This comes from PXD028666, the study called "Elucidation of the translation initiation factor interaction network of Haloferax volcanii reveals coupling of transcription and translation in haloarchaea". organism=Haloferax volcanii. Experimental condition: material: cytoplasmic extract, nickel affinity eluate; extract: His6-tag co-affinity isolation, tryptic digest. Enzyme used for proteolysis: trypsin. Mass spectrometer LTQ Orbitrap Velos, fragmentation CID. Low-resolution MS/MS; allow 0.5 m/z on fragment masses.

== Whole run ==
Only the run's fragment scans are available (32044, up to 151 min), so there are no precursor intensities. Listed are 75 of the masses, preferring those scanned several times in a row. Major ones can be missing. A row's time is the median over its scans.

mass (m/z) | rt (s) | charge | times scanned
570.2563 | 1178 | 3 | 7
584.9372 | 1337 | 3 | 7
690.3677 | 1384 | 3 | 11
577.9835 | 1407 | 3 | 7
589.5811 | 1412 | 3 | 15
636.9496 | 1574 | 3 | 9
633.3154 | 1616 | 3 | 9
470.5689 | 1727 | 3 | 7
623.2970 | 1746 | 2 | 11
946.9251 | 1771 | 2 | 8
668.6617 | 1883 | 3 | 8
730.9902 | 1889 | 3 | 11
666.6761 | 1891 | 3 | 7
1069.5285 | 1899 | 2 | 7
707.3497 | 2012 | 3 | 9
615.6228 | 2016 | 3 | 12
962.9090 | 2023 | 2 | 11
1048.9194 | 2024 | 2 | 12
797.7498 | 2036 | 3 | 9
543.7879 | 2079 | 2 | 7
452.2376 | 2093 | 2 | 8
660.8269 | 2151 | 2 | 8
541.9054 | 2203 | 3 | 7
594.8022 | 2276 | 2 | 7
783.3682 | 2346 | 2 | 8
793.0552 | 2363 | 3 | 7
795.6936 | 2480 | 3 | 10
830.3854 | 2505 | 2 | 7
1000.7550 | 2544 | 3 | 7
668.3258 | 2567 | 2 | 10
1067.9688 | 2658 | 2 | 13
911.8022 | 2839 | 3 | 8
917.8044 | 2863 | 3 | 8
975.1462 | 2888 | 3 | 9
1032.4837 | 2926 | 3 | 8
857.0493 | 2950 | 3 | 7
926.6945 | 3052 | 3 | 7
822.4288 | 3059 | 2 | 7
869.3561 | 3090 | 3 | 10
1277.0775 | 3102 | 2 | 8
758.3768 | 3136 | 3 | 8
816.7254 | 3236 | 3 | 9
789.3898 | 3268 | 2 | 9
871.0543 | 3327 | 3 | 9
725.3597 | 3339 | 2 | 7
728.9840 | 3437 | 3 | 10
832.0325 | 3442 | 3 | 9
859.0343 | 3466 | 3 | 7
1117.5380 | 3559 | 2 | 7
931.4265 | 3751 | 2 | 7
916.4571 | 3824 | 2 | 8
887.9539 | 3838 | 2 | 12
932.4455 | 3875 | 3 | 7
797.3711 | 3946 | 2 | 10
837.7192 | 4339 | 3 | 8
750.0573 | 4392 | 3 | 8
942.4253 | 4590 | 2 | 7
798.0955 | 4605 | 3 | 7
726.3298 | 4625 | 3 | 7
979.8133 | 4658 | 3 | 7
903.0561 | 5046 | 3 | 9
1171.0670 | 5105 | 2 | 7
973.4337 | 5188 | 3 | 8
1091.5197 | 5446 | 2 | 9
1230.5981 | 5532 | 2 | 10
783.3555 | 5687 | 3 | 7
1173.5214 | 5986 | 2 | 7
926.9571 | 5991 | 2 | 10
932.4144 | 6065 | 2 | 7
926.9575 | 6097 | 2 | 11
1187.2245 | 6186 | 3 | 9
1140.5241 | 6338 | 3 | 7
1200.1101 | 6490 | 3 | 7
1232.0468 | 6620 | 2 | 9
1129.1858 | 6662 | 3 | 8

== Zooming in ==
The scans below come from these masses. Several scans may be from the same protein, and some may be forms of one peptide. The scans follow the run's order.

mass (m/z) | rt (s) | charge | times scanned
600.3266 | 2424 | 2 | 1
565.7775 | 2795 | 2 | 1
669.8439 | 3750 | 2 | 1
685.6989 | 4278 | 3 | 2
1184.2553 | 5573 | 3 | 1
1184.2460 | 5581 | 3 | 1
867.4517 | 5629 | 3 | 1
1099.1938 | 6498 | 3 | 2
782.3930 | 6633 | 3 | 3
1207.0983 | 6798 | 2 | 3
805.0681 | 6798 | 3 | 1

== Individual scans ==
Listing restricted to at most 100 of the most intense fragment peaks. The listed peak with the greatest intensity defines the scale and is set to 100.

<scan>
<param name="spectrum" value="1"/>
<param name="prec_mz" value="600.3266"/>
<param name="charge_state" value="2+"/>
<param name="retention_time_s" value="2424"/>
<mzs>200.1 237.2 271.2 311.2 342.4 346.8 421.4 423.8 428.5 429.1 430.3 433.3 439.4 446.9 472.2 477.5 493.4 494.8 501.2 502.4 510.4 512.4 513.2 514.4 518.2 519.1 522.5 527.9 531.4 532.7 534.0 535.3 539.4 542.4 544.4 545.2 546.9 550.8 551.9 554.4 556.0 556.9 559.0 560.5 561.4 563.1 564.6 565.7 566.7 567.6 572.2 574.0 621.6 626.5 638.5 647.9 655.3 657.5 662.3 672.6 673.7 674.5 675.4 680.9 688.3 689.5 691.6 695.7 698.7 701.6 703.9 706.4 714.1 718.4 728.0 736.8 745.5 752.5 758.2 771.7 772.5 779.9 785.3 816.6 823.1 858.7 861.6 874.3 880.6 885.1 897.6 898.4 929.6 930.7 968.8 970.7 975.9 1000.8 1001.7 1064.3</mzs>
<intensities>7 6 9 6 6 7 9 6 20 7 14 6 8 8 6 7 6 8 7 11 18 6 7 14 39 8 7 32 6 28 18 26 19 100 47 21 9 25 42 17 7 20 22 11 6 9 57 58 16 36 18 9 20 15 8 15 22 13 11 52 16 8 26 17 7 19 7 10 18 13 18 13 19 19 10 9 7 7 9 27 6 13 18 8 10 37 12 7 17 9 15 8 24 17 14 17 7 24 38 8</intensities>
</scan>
Peak annotations:
m/z 200.1: b2
m/z 271.2: b3
m/z 342.4: b4
m/z 510.4: b6-18
m/z 544.4: y6
m/z 638.5: b7-18
m/z 672.6: y7
m/z 673.7: y7+i
m/z 771.7: y8
m/z 858.7: y9
m/z 880.6: b10-17
m/z 897.6: b10
m/z 898.4: b10+i
m/z 929.6: y10
m/z 930.7: y10+i
m/z 968.8: b11
m/z 1000.8: y11
First choice: AQAASVQGALAGR [near certain, 99%]
Source protein: Hydroxymethylbilane synthase (hemC, A0A558G8U9)

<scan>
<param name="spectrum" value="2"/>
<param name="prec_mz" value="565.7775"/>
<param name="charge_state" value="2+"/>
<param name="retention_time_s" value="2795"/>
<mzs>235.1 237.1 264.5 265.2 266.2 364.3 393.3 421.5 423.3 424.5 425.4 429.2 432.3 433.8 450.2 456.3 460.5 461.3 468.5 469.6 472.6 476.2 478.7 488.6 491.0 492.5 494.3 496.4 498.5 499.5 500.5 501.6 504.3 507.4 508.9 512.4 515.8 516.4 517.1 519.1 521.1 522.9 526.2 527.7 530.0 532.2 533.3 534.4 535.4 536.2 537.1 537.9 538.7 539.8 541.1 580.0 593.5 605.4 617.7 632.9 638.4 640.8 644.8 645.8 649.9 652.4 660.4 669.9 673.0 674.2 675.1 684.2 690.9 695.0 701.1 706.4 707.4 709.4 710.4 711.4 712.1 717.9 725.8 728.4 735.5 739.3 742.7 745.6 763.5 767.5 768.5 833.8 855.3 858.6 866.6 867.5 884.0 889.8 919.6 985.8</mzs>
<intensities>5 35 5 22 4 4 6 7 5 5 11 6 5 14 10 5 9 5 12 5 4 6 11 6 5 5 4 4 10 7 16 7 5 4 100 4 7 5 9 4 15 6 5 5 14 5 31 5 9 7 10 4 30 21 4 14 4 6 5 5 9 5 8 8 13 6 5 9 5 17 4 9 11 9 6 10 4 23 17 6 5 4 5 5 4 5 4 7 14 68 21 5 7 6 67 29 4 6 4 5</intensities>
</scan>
Peak annotations:
m/z 237.1: a2
m/z 265.2: b2
m/z 364.3: b3
m/z 425.4: y3
m/z 433.8: y8(2+)
m/z 706.4: b7
m/z 707.4: b7+i
m/z 767.5: y7
m/z 768.5: y7+i
m/z 866.6: y8
m/z 867.5: y8+i
First choice: TYVGGDIYSR [near certain, 99%]
Source protein: Methionine--tRNA ligase (metG, A0A8T5CFF0)

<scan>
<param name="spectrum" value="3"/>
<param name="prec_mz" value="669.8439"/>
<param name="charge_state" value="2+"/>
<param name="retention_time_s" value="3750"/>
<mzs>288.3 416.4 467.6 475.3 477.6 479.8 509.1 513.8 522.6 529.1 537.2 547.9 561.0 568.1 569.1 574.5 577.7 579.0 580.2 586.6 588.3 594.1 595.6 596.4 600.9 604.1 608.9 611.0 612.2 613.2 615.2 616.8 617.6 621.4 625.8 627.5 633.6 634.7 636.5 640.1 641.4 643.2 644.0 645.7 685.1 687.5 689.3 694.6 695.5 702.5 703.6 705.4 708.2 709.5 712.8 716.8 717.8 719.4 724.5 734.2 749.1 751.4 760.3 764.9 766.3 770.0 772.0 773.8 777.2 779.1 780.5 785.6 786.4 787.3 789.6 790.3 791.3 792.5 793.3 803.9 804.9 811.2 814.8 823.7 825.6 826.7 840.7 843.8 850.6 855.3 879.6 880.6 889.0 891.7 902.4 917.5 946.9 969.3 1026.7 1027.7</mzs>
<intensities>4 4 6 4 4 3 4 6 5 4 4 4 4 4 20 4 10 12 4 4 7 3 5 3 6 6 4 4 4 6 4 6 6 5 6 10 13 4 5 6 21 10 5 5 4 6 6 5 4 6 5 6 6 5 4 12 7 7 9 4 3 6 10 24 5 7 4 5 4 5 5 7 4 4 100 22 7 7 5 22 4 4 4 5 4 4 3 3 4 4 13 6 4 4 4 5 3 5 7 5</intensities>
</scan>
Peak annotations:
m/z 416.4: y3
m/z 569.1: y9-18(2+)
m/z 577.7: y9(2+)
m/z 760.3: b7
m/z 879.6: y7
m/z 880.6: y7+i
First choice: LAQFGNEYIQR [likely, 65%]
Source protein: Methionine--tRNA ligase (metG, A0A8T5CFF0), if the peptide is right

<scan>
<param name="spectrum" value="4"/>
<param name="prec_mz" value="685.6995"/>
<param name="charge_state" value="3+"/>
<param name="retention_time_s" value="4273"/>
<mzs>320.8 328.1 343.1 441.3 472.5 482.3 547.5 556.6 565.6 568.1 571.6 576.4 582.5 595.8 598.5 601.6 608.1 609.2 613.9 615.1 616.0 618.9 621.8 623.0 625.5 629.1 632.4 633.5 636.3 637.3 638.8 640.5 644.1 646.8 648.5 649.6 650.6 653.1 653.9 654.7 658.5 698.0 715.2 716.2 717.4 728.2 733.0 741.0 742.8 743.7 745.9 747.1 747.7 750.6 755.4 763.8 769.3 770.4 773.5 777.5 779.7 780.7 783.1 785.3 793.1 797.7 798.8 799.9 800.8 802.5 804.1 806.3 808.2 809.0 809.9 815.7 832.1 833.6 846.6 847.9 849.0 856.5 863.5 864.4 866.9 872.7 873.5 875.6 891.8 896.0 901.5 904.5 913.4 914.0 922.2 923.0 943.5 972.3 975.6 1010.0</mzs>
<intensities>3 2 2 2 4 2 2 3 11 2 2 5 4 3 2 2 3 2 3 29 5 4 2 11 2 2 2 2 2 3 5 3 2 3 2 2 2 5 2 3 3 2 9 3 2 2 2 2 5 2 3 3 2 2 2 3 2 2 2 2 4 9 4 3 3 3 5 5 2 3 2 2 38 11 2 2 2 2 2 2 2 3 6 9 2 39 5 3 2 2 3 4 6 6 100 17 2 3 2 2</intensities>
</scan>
Peak annotations:
m/z 441.3: b4
m/z 565.6: y9(2+)
m/z 615.1: y16(3+)
m/z 623.0: y10(2+)
m/z 715.2: y12(2+) or y5
m/z 808.2: y14(2+)
m/z 872.7: y15(2+)
m/z 922.2: y16(2+)
m/z 943.5: y7
First choice: LVVEGEAIDADEVERRVR [near certain, 99%]
Source protein: DUF211 domain-containing protein (FQA18_07435, A0A558GBX7)

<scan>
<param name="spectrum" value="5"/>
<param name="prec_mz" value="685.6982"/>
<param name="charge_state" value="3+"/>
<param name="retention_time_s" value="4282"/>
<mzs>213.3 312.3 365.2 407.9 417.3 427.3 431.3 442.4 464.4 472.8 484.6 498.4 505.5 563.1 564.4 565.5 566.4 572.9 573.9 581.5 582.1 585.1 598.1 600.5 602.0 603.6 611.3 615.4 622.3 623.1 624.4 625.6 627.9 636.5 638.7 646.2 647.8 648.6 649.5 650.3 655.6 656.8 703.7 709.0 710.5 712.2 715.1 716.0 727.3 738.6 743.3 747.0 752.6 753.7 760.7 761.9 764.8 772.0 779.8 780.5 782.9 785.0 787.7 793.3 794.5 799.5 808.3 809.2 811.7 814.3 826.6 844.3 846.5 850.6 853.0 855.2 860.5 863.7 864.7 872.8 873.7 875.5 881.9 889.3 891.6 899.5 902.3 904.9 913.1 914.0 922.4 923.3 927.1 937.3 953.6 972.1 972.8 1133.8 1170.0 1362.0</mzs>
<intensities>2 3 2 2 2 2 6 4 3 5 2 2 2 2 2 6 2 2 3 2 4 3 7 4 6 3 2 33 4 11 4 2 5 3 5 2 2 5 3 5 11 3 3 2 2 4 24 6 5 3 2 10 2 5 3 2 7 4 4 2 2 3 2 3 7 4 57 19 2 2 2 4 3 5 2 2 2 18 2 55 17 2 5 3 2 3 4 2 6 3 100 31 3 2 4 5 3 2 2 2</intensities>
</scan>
The same precursor as scan 4 and at about the same time. Recurring here: that scan's y9(2+), y10(2+), y14(2+), y15(2+), y16(2+) and y16(3+).
Peak annotations:
m/z 312.3: b3
m/z 498.4: b5
m/z 565.5: y9(2+)
m/z 615.4: y16(3+)
m/z 623.1: y10(2+)
m/z 715.1: y12(2+)
m/z 808.3: y14(2+)
m/z 863.7: y15-18(2+)
m/z 872.8: y15(2+)
m/z 891.6: b16(2+)
m/z 922.4: y16(2+)
First choice: LVVEGEAIDADEVERRVR [near certain, 99%]
Source protein: DUF211 domain-containing protein (FQA18_07435, A0A558GBX7)

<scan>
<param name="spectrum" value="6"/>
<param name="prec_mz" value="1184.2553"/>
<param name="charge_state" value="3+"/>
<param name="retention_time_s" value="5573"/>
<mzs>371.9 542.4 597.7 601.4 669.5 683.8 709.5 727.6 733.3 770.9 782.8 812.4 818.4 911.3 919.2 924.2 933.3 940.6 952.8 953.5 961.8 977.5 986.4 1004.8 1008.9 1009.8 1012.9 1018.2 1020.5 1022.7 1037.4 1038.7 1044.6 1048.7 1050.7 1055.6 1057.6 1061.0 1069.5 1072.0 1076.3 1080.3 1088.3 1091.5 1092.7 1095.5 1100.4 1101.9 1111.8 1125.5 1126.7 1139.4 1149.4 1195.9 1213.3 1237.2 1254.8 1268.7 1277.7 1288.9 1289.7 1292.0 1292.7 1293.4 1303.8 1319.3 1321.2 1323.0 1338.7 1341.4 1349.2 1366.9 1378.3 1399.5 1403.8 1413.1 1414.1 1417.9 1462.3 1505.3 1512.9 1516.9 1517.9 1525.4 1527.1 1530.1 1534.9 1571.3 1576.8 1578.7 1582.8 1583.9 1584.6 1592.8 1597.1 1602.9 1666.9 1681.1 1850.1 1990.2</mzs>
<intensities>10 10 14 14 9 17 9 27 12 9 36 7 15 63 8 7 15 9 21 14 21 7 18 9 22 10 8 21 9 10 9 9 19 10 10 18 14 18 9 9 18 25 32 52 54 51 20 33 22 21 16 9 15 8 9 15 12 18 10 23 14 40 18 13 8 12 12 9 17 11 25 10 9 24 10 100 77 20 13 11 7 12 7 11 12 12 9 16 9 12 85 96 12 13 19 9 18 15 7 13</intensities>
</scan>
Peak annotations:
m/z 683.8: b13(2+)
m/z 709.5: y7-18 or y12(2+)
m/z 727.6: y7
m/z 733.3: b14(2+)
m/z 782.8: b15(2+)
m/z 818.4: b16(2+)
m/z 911.3: b18(2+)
m/z 961.8: b19(2+)
m/z 1018.2: b20(2+)
m/z 1022.7: b10
m/z 1088.3: b30(3+)
m/z 1288.9: y11
m/z 1289.7: y11+i
m/z 1292.0: b24(2+)
m/z 1413.1: b26(2+)
m/z 1417.9: y12
m/z 1516.9: y13
m/z 1517.9: y13+i
m/z 1525.4: b28(2+) or y29-18(2+)
m/z 1582.8: b29(2+)
First choice: VRDLGGTVHSVDEVVAGETLVEYRNQPQDPSPS [near certain, 99%]
Source protein: DUF211 domain-containing protein (FQA18_07435, A0A558GBX7)

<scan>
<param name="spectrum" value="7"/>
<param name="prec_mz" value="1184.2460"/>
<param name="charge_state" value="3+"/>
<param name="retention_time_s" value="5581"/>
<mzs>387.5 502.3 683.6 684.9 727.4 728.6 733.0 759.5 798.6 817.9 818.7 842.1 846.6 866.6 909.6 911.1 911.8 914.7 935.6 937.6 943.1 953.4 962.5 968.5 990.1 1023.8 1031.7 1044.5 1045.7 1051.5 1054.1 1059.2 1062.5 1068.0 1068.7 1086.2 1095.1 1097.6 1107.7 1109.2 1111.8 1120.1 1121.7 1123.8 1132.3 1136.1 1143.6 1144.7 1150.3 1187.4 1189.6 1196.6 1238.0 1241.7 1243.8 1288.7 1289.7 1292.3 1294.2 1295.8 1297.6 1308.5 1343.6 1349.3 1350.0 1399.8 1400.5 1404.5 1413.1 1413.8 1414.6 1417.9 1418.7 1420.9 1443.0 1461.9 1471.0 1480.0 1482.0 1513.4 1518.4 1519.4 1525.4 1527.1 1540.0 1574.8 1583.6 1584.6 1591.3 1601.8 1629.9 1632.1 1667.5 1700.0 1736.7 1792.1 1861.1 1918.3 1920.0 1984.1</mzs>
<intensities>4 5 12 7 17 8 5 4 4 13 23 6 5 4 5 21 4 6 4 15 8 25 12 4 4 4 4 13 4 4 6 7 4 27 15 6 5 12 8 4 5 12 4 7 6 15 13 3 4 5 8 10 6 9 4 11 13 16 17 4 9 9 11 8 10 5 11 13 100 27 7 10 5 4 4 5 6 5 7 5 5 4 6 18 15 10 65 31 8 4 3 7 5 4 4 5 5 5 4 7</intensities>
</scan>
Same precursor as scan 6 and at about the same time. Shared peaks include that scan's b13(2+), b14(2+), b16(2+), b18(2+), b26(2+), y7 and y11.
Peak annotations:
m/z 502.3: y5
m/z 683.6: b13(2+)
m/z 727.4: y7
m/z 728.6: y7+i
m/z 733.0: b14(2+)
m/z 798.6: b8
m/z 817.9: b16(2+)
m/z 846.6: b17(2+)
m/z 911.1: b18(2+)
m/z 935.6: b9
m/z 1044.5: y19(2+)
m/z 1068.0: b21(2+)
m/z 1121.7: b11
m/z 1132.3: b22(2+)
m/z 1288.7: y11
m/z 1308.5: y24(2+)
m/z 1400.5: y12-17
m/z 1413.1: b26(2+)
m/z 1417.9: y26-18(2+) or y12
m/z 1629.9: y14
First choice: VRDLGGTVHSVDEVVAGETLVEYRNQPQDPSPS [very likely, 90%]
Source protein: DUF211 domain-containing protein (FQA18_07435, A0A558GBX7)

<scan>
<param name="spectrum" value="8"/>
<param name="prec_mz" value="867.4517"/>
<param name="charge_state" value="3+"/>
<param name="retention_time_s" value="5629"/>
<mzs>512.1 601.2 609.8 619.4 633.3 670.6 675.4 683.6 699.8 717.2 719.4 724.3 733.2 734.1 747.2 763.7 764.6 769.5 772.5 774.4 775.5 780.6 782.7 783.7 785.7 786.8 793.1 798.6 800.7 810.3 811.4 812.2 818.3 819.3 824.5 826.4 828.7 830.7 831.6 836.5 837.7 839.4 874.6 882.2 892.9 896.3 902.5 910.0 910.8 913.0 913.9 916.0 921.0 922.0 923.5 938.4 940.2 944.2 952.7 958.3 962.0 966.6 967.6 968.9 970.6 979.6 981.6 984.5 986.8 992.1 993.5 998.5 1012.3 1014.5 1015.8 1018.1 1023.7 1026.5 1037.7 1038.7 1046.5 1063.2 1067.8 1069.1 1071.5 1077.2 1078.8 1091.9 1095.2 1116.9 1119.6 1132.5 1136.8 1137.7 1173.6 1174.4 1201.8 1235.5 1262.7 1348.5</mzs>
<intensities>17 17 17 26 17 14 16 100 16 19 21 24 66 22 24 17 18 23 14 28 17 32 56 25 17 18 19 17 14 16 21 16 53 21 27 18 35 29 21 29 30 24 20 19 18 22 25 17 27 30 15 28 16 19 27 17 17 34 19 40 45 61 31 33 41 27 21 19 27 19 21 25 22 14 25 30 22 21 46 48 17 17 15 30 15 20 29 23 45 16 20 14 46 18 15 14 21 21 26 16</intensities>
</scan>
Against scan 7, the neutral mass is about 950.38 Da lighter. Recurring here: scan 7's b8, b14(2+), b16(2+), b21(2+) and b22(2+).
Peak annotations:
m/z 512.1: b10(2+)
m/z 733.2: b14(2+)
m/z 780.6: y6
m/z 782.7: b15(2+) or y22(3+)
m/z 798.6: b8
m/z 818.3: b16(2+)
m/z 966.6: y8
m/z 967.6: y8+i
m/z 1018.1: b20(2+)
m/z 1037.7: y9
m/z 1067.8: b21(2+)
m/z 1132.5: b22(2+)
m/z 1136.8: y10
m/z 1137.7: y10+i
First choice: VRDLGGTVHSVDEVVAGETLVEYR [very likely, 90%]
Source protein: DUF211 domain-containing protein (FQA18_07435, A0A558GBX7)

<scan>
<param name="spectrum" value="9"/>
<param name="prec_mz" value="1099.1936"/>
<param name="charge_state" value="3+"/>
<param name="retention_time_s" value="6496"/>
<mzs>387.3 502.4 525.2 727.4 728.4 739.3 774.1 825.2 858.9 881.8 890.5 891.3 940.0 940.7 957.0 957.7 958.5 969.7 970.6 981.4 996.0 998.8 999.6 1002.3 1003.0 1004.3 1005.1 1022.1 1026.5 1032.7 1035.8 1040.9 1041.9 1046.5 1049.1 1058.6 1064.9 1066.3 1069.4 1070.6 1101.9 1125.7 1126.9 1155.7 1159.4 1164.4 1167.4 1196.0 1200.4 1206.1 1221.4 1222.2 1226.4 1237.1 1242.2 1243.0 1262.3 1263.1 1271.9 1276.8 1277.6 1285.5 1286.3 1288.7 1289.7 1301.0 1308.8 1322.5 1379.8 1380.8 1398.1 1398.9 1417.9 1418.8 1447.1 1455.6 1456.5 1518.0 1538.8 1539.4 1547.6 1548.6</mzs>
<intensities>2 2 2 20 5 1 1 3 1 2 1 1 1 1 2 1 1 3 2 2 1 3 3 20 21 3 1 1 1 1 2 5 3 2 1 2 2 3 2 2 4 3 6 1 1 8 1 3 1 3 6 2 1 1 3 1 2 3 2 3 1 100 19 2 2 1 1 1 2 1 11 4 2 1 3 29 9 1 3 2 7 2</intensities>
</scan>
Relative to scan 7, the neutral mass is about 255.16 Da lighter. Recurring here: that scan's y7 and y11. Moved by the same mass, divided by the ion's charge: scan 7's b26(2+) to 1285.5 (b24(2+) here).
Peak annotations:
m/z 727.4: y7
m/z 728.4: y7+i
m/z 825.2: b17-18(2+)
m/z 969.7: y9
m/z 970.6: y9+i
m/z 981.4: b10
m/z 1003.0: b28(3+)
m/z 1125.7: y10
m/z 1164.4: b22(2+)
m/z 1221.4: b23(2+)
m/z 1285.5: b24(2+)
m/z 1288.7: y11
m/z 1289.7: y11+i
m/z 1398.1: b26(2+)
m/z 1455.6: b27(2+)
m/z 1547.6: b29(2+)
First choice: DLGGTVHSVDEVVAGETLVEYRNQPQDPSPS [very likely, 90%]
Source protein: DUF211 domain-containing protein (FQA18_07435, A0A558GBX7)

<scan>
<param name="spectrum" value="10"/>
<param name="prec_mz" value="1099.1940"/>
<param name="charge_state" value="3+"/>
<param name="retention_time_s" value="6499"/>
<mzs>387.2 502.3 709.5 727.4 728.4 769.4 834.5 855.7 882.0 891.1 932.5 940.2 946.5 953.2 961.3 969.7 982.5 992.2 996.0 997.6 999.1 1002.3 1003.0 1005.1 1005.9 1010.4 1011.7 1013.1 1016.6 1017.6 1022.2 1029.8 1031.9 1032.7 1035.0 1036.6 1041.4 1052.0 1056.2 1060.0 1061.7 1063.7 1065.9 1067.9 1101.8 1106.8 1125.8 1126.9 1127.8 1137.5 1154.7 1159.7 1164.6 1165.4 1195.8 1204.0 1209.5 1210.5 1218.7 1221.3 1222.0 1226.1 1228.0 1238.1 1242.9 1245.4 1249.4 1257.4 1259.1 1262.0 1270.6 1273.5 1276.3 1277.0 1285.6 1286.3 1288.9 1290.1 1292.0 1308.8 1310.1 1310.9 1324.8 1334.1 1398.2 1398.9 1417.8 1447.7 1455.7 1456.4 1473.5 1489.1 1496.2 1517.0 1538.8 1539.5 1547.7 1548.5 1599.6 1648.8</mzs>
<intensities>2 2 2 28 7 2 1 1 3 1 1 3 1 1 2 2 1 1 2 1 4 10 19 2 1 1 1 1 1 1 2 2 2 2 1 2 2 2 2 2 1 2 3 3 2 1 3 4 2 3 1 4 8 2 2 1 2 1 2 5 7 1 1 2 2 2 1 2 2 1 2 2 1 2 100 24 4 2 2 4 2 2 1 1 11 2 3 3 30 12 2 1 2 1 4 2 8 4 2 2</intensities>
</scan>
The same precursor as scan 9 and at about the same time. Recurring here: that scan's b23(2+), b24(2+), b26(2+), b28(3+), y7, y9, y10 and y11.
Peak annotations:
m/z 727.4: y7
m/z 728.4: y7+i
m/z 940.2: b19(2+)
m/z 969.7: y9
m/z 1003.0: b28(3+)
m/z 1125.8: y10
m/z 1221.3: b23(2+)
m/z 1270.6: y11-18
m/z 1285.6: b24(2+)
m/z 1288.9: y11
m/z 1290.1: y11+i
m/z 1398.2: b26(2+)
m/z 1417.8: y12
First choice: DLGGTVHSVDEVVAGETLVEYRNQPQDPSPS [very likely, 90%]
Source protein: DUF211 domain-containing protein (FQA18_07435, A0A558GBX7)

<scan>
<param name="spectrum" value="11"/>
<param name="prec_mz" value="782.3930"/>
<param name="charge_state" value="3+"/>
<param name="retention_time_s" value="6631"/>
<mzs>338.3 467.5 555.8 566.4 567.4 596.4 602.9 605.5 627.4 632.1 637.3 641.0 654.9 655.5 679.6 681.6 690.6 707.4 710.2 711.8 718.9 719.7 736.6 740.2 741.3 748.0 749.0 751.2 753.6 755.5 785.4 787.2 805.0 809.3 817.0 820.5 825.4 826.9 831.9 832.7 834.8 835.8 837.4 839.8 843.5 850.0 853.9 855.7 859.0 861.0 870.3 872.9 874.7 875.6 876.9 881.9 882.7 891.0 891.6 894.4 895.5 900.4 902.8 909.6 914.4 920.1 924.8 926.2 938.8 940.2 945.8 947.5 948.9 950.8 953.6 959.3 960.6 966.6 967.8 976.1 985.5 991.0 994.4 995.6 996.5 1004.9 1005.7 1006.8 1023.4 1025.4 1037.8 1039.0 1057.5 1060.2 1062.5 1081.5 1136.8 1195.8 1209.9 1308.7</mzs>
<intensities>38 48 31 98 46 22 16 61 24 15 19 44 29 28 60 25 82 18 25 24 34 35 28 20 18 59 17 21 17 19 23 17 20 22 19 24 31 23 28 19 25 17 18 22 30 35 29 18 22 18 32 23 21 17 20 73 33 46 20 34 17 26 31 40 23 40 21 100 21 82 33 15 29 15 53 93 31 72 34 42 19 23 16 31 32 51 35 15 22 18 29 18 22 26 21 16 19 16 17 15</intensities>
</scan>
Against scan 8, this peptide measures about 255.18 Da lighter. Recurring here: scan 8's y8, y9 and y10. Moved by the same mass, divided by the ion's charge: that scan's b14(2+) to 605.5 (b12(2+) here), b16(2+) to 690.6 (b14(2+) here), b21(2+) to 940.2 (b19(2+) here), b22(2+) to 1004.9 (b20(2+) here).
Peak annotations:
m/z 338.3: y2
m/z 467.5: y3
m/z 555.8: b11(2+)
m/z 566.4: y4
m/z 567.4: y4+i
m/z 605.5: b12(2+)
m/z 654.9: b13(2+)
m/z 679.6: y5
m/z 690.6: b14(2+)
m/z 718.9: b15(2+)
m/z 891.6: y7-18
m/z 909.6: y7
m/z 940.2: b19(2+)
m/z 966.6: y8
m/z 967.8: y8+i
m/z 1004.9: b20(2+)
m/z 1037.8: y9
m/z 1136.8: y10
m/z 1308.7: b13
First choice: DLGGTVHSVDEVVAGETLVEYR [very likely, 90%]
Source protein: DUF211 domain-containing protein (FQA18_07435, A0A558GBX7)

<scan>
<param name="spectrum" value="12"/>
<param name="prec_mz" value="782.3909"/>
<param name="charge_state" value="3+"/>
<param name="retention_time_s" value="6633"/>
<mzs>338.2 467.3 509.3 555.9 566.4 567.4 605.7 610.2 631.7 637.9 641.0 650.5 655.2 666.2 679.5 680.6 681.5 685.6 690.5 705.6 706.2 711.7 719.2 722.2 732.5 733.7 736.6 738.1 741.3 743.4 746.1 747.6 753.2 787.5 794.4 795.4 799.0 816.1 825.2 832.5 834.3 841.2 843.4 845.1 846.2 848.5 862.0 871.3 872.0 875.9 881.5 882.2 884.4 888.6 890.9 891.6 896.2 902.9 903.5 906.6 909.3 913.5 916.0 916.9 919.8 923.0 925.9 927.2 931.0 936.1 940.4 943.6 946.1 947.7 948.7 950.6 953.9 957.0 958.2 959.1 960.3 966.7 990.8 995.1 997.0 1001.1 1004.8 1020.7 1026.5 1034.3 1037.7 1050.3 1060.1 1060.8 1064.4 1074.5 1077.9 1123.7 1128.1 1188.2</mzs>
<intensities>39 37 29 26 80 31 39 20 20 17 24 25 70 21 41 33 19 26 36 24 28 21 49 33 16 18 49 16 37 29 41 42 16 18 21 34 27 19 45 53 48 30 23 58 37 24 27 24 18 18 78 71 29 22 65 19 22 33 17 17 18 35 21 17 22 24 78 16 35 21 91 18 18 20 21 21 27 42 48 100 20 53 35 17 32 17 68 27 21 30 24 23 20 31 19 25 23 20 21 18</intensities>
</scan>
The same precursor as scan 11 and at about the same time. Shared peaks include that scan's b19(2+), b20(2+), y2, y3, y4, y5, y8 and y9.
Peak annotations:
m/z 338.2: y2
m/z 467.3: y3
m/z 555.9: b11(2+)
m/z 566.4: y4
m/z 567.4: y4+i
m/z 605.7: b12(2+)
m/z 655.2: b13(2+)
m/z 679.5: y5
m/z 690.5: b14(2+)
m/z 719.2: b15(2+)
m/z 834.3: b17(2+)
m/z 848.5: b9-18
m/z 890.9: b18(2+)
m/z 891.6: y7-18
m/z 940.4: b19(2+)
m/z 966.7: y8
m/z 1004.8: b20(2+)
m/z 1037.7: y9
First choice: DLGGTVHSVDEVVAGETLVEYR [very likely, 90%]
Source protein: DUF211 domain-containing protein (FQA18_07435, A0A558GBX7)

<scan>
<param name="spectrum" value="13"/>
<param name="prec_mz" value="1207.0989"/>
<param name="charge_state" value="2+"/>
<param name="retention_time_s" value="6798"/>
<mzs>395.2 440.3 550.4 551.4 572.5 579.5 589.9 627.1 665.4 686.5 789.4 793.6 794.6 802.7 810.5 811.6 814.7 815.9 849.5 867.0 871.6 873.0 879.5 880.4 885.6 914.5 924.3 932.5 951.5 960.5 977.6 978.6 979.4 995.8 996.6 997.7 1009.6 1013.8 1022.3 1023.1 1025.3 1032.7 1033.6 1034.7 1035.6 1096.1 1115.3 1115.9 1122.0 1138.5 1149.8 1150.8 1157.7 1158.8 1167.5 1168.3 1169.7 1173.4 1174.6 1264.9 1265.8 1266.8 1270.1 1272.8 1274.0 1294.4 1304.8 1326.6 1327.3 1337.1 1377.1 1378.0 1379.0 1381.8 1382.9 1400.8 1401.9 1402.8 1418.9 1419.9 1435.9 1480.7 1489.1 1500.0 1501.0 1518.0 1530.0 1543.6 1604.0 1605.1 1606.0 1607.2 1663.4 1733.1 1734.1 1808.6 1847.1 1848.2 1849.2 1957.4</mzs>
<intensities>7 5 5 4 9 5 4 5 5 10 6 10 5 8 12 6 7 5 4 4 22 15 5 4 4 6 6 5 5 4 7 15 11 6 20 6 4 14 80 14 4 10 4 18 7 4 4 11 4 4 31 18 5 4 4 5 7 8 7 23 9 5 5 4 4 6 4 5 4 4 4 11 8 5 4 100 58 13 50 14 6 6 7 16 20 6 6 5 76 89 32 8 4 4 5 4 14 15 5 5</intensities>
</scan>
Peak annotations:
m/z 572.5: y5
m/z 793.6: b8-17
m/z 794.6: b8-17+i
m/z 802.7: y14(2+)
m/z 810.5: b8
m/z 811.6: b8+i
m/z 814.7: y7
m/z 871.6: y8
m/z 924.3: y16(2+)
m/z 1022.3: y18(2+)
m/z 1034.7: y9
m/z 1035.6: y9+i
m/z 1115.3: y20(2+)
m/z 1149.8: y10 or b11
m/z 1264.9: y11 or b12
m/z 1378.0: y12
m/z 1379.0: y12+i
m/z 1604.0: y14
m/z 1605.1: y14+i
m/z 1733.1: y15
m/z 1734.1: y15+i
m/z 1847.1: y16
m/z 1848.2: y16+i
First choice: ALGEPVNEPELDDYGELNAVIR [near certain, 99%]
Source protein: Uncharacterized protein (FQA18_12070, A0A6C0UN87)

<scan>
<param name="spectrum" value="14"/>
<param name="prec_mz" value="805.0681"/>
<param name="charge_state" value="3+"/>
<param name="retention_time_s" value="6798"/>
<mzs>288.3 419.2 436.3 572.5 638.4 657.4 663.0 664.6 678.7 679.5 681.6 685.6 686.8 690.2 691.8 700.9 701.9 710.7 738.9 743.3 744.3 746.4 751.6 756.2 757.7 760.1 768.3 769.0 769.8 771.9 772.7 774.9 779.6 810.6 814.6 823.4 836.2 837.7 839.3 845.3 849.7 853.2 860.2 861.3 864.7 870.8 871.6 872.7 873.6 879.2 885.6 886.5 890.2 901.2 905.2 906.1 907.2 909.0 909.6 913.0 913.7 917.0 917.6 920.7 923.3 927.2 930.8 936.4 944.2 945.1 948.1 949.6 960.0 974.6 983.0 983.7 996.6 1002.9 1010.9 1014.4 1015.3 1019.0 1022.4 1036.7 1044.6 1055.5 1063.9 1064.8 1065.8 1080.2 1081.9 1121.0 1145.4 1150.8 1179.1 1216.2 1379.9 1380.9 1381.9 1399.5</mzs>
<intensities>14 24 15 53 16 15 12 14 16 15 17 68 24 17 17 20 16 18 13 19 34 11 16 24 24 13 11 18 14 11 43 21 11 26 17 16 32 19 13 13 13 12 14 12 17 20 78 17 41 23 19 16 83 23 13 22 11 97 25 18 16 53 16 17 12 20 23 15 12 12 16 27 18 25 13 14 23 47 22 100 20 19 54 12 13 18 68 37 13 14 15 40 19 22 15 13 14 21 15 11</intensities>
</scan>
The same neutral mass as scan 13, at another charge and at about the same time. Shared peaks include that scan's b8, y5, y7, y8 and y18(2+).
Peak annotations:
m/z 288.3: y2
m/z 572.5: y5
m/z 681.6: b7 or b13-18(2+)
m/z 685.6: y6
m/z 686.8: y6+i
m/z 810.6: b8
m/z 814.6: y7
m/z 871.6: y8
m/z 872.7: y8+i
m/z 1014.4: b19(2+)
m/z 1022.4: y18(2+)
m/z 1036.7: b10
m/z 1063.9: b20(2+)
m/z 1379.9: b13
First choice: ALGEPVNEPELDDYGELNAVIR [near certain, 99%]
Source protein: Uncharacterized protein (FQA18_12070, A0A6C0UN87)

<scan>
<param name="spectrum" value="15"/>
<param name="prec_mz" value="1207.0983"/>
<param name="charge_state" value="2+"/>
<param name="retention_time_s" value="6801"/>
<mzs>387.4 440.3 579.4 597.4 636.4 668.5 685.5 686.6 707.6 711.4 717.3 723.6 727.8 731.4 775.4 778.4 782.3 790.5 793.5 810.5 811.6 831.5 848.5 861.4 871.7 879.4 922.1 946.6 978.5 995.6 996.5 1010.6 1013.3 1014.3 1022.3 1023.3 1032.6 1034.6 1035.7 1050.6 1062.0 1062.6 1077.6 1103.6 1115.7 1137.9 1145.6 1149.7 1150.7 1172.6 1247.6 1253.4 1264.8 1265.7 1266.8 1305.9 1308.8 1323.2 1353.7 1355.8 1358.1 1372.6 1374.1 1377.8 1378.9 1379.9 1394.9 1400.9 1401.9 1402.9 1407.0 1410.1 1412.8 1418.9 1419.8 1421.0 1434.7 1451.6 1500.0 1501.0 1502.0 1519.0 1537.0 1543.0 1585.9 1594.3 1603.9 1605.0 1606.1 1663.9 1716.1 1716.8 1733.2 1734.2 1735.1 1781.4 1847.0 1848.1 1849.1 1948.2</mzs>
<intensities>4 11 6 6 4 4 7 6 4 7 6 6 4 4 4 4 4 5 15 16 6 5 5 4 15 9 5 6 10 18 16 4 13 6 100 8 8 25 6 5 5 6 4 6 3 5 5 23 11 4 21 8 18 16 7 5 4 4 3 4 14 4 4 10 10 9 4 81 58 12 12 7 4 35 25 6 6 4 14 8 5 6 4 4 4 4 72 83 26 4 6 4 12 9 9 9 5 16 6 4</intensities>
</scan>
The same neutral mass as scan 14, in a different charge state and at about the same time. Shared peaks include that scan's b8, y6, y8 and y18(2+).
Peak annotations:
m/z 387.4: y3
m/z 440.3: a5 or y4-18
m/z 668.5: y6-17
m/z 685.5: y6
m/z 793.5: b8-17
m/z 810.5: b8
m/z 811.6: b8+i
m/z 871.7: y8
m/z 879.4: a9
m/z 1013.3: y18-18(2+)
m/z 1022.3: y18(2+)
m/z 1034.6: y9
m/z 1035.7: y9+i
m/z 1149.7: y10 or b11
m/z 1264.8: y11 or b12
m/z 1377.8: y12
m/z 1543.0: b14
m/z 1585.9: y14-18
m/z 1603.9: y14
m/z 1605.0: y14+i
m/z 1847.0: y16
First choice: ALGEPVNEPELDDYGELNAVIR [near certain, 99%]
Source protein: Uncharacterized protein (FQA18_12070, A0A6C0UN87)

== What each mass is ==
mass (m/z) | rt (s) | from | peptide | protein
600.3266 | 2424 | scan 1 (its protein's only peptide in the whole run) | AQAASVQGALAGR | hemC (rests on one peptide)
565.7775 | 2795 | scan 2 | TYVGGDIYSR | metG
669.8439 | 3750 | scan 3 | LAQFGNEYIQR (uncertain) | metG, if the peptide is right
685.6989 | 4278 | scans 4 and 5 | LVVEGEAIDADEVERRVR | DUF211 domain-containing protein (A0A558GBX7)
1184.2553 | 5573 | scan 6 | VRDLGGTVHSVDEVVAGETLVEYRNQPQDPSPS | DUF211 domain-containing protein (A0A558GBX7)
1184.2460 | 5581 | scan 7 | VRDLGGTVHSVDEVVAGETLVEYRNQPQDPSPS | DUF211 domain-containing protein (A0A558GBX7)
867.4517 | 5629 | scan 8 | VRDLGGTVHSVDEVVAGETLVEYR | DUF211 domain-containing protein (A0A558GBX7)
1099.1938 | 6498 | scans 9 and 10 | DLGGTVHSVDEVVAGETLVEYRNQPQDPSPS | DUF211 domain-containing protein (A0A558GBX7)
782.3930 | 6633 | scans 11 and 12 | DLGGTVHSVDEVVAGETLVEYR | DUF211 domain-containing protein (A0A558GBX7)
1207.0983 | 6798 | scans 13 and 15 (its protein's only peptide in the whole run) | ALGEPVNEPELDDYGELNAVIR | Uncharacterized protein (A0A6C0UN87) (rests on one peptide)
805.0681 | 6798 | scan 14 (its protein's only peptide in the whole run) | ALGEPVNEPELDDYGELNAVIR | Uncharacterized protein (A0A6C0UN87) (rests on one peptide)

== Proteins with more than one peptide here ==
- Scans 4, 5, 6, 7, 8, 9, 10, 11 and 12: 5 peptides of DUF211 domain-containing protein (FQA18_07435, A0A558GBX7). These scans cover residues 51-99 of its 99 residues.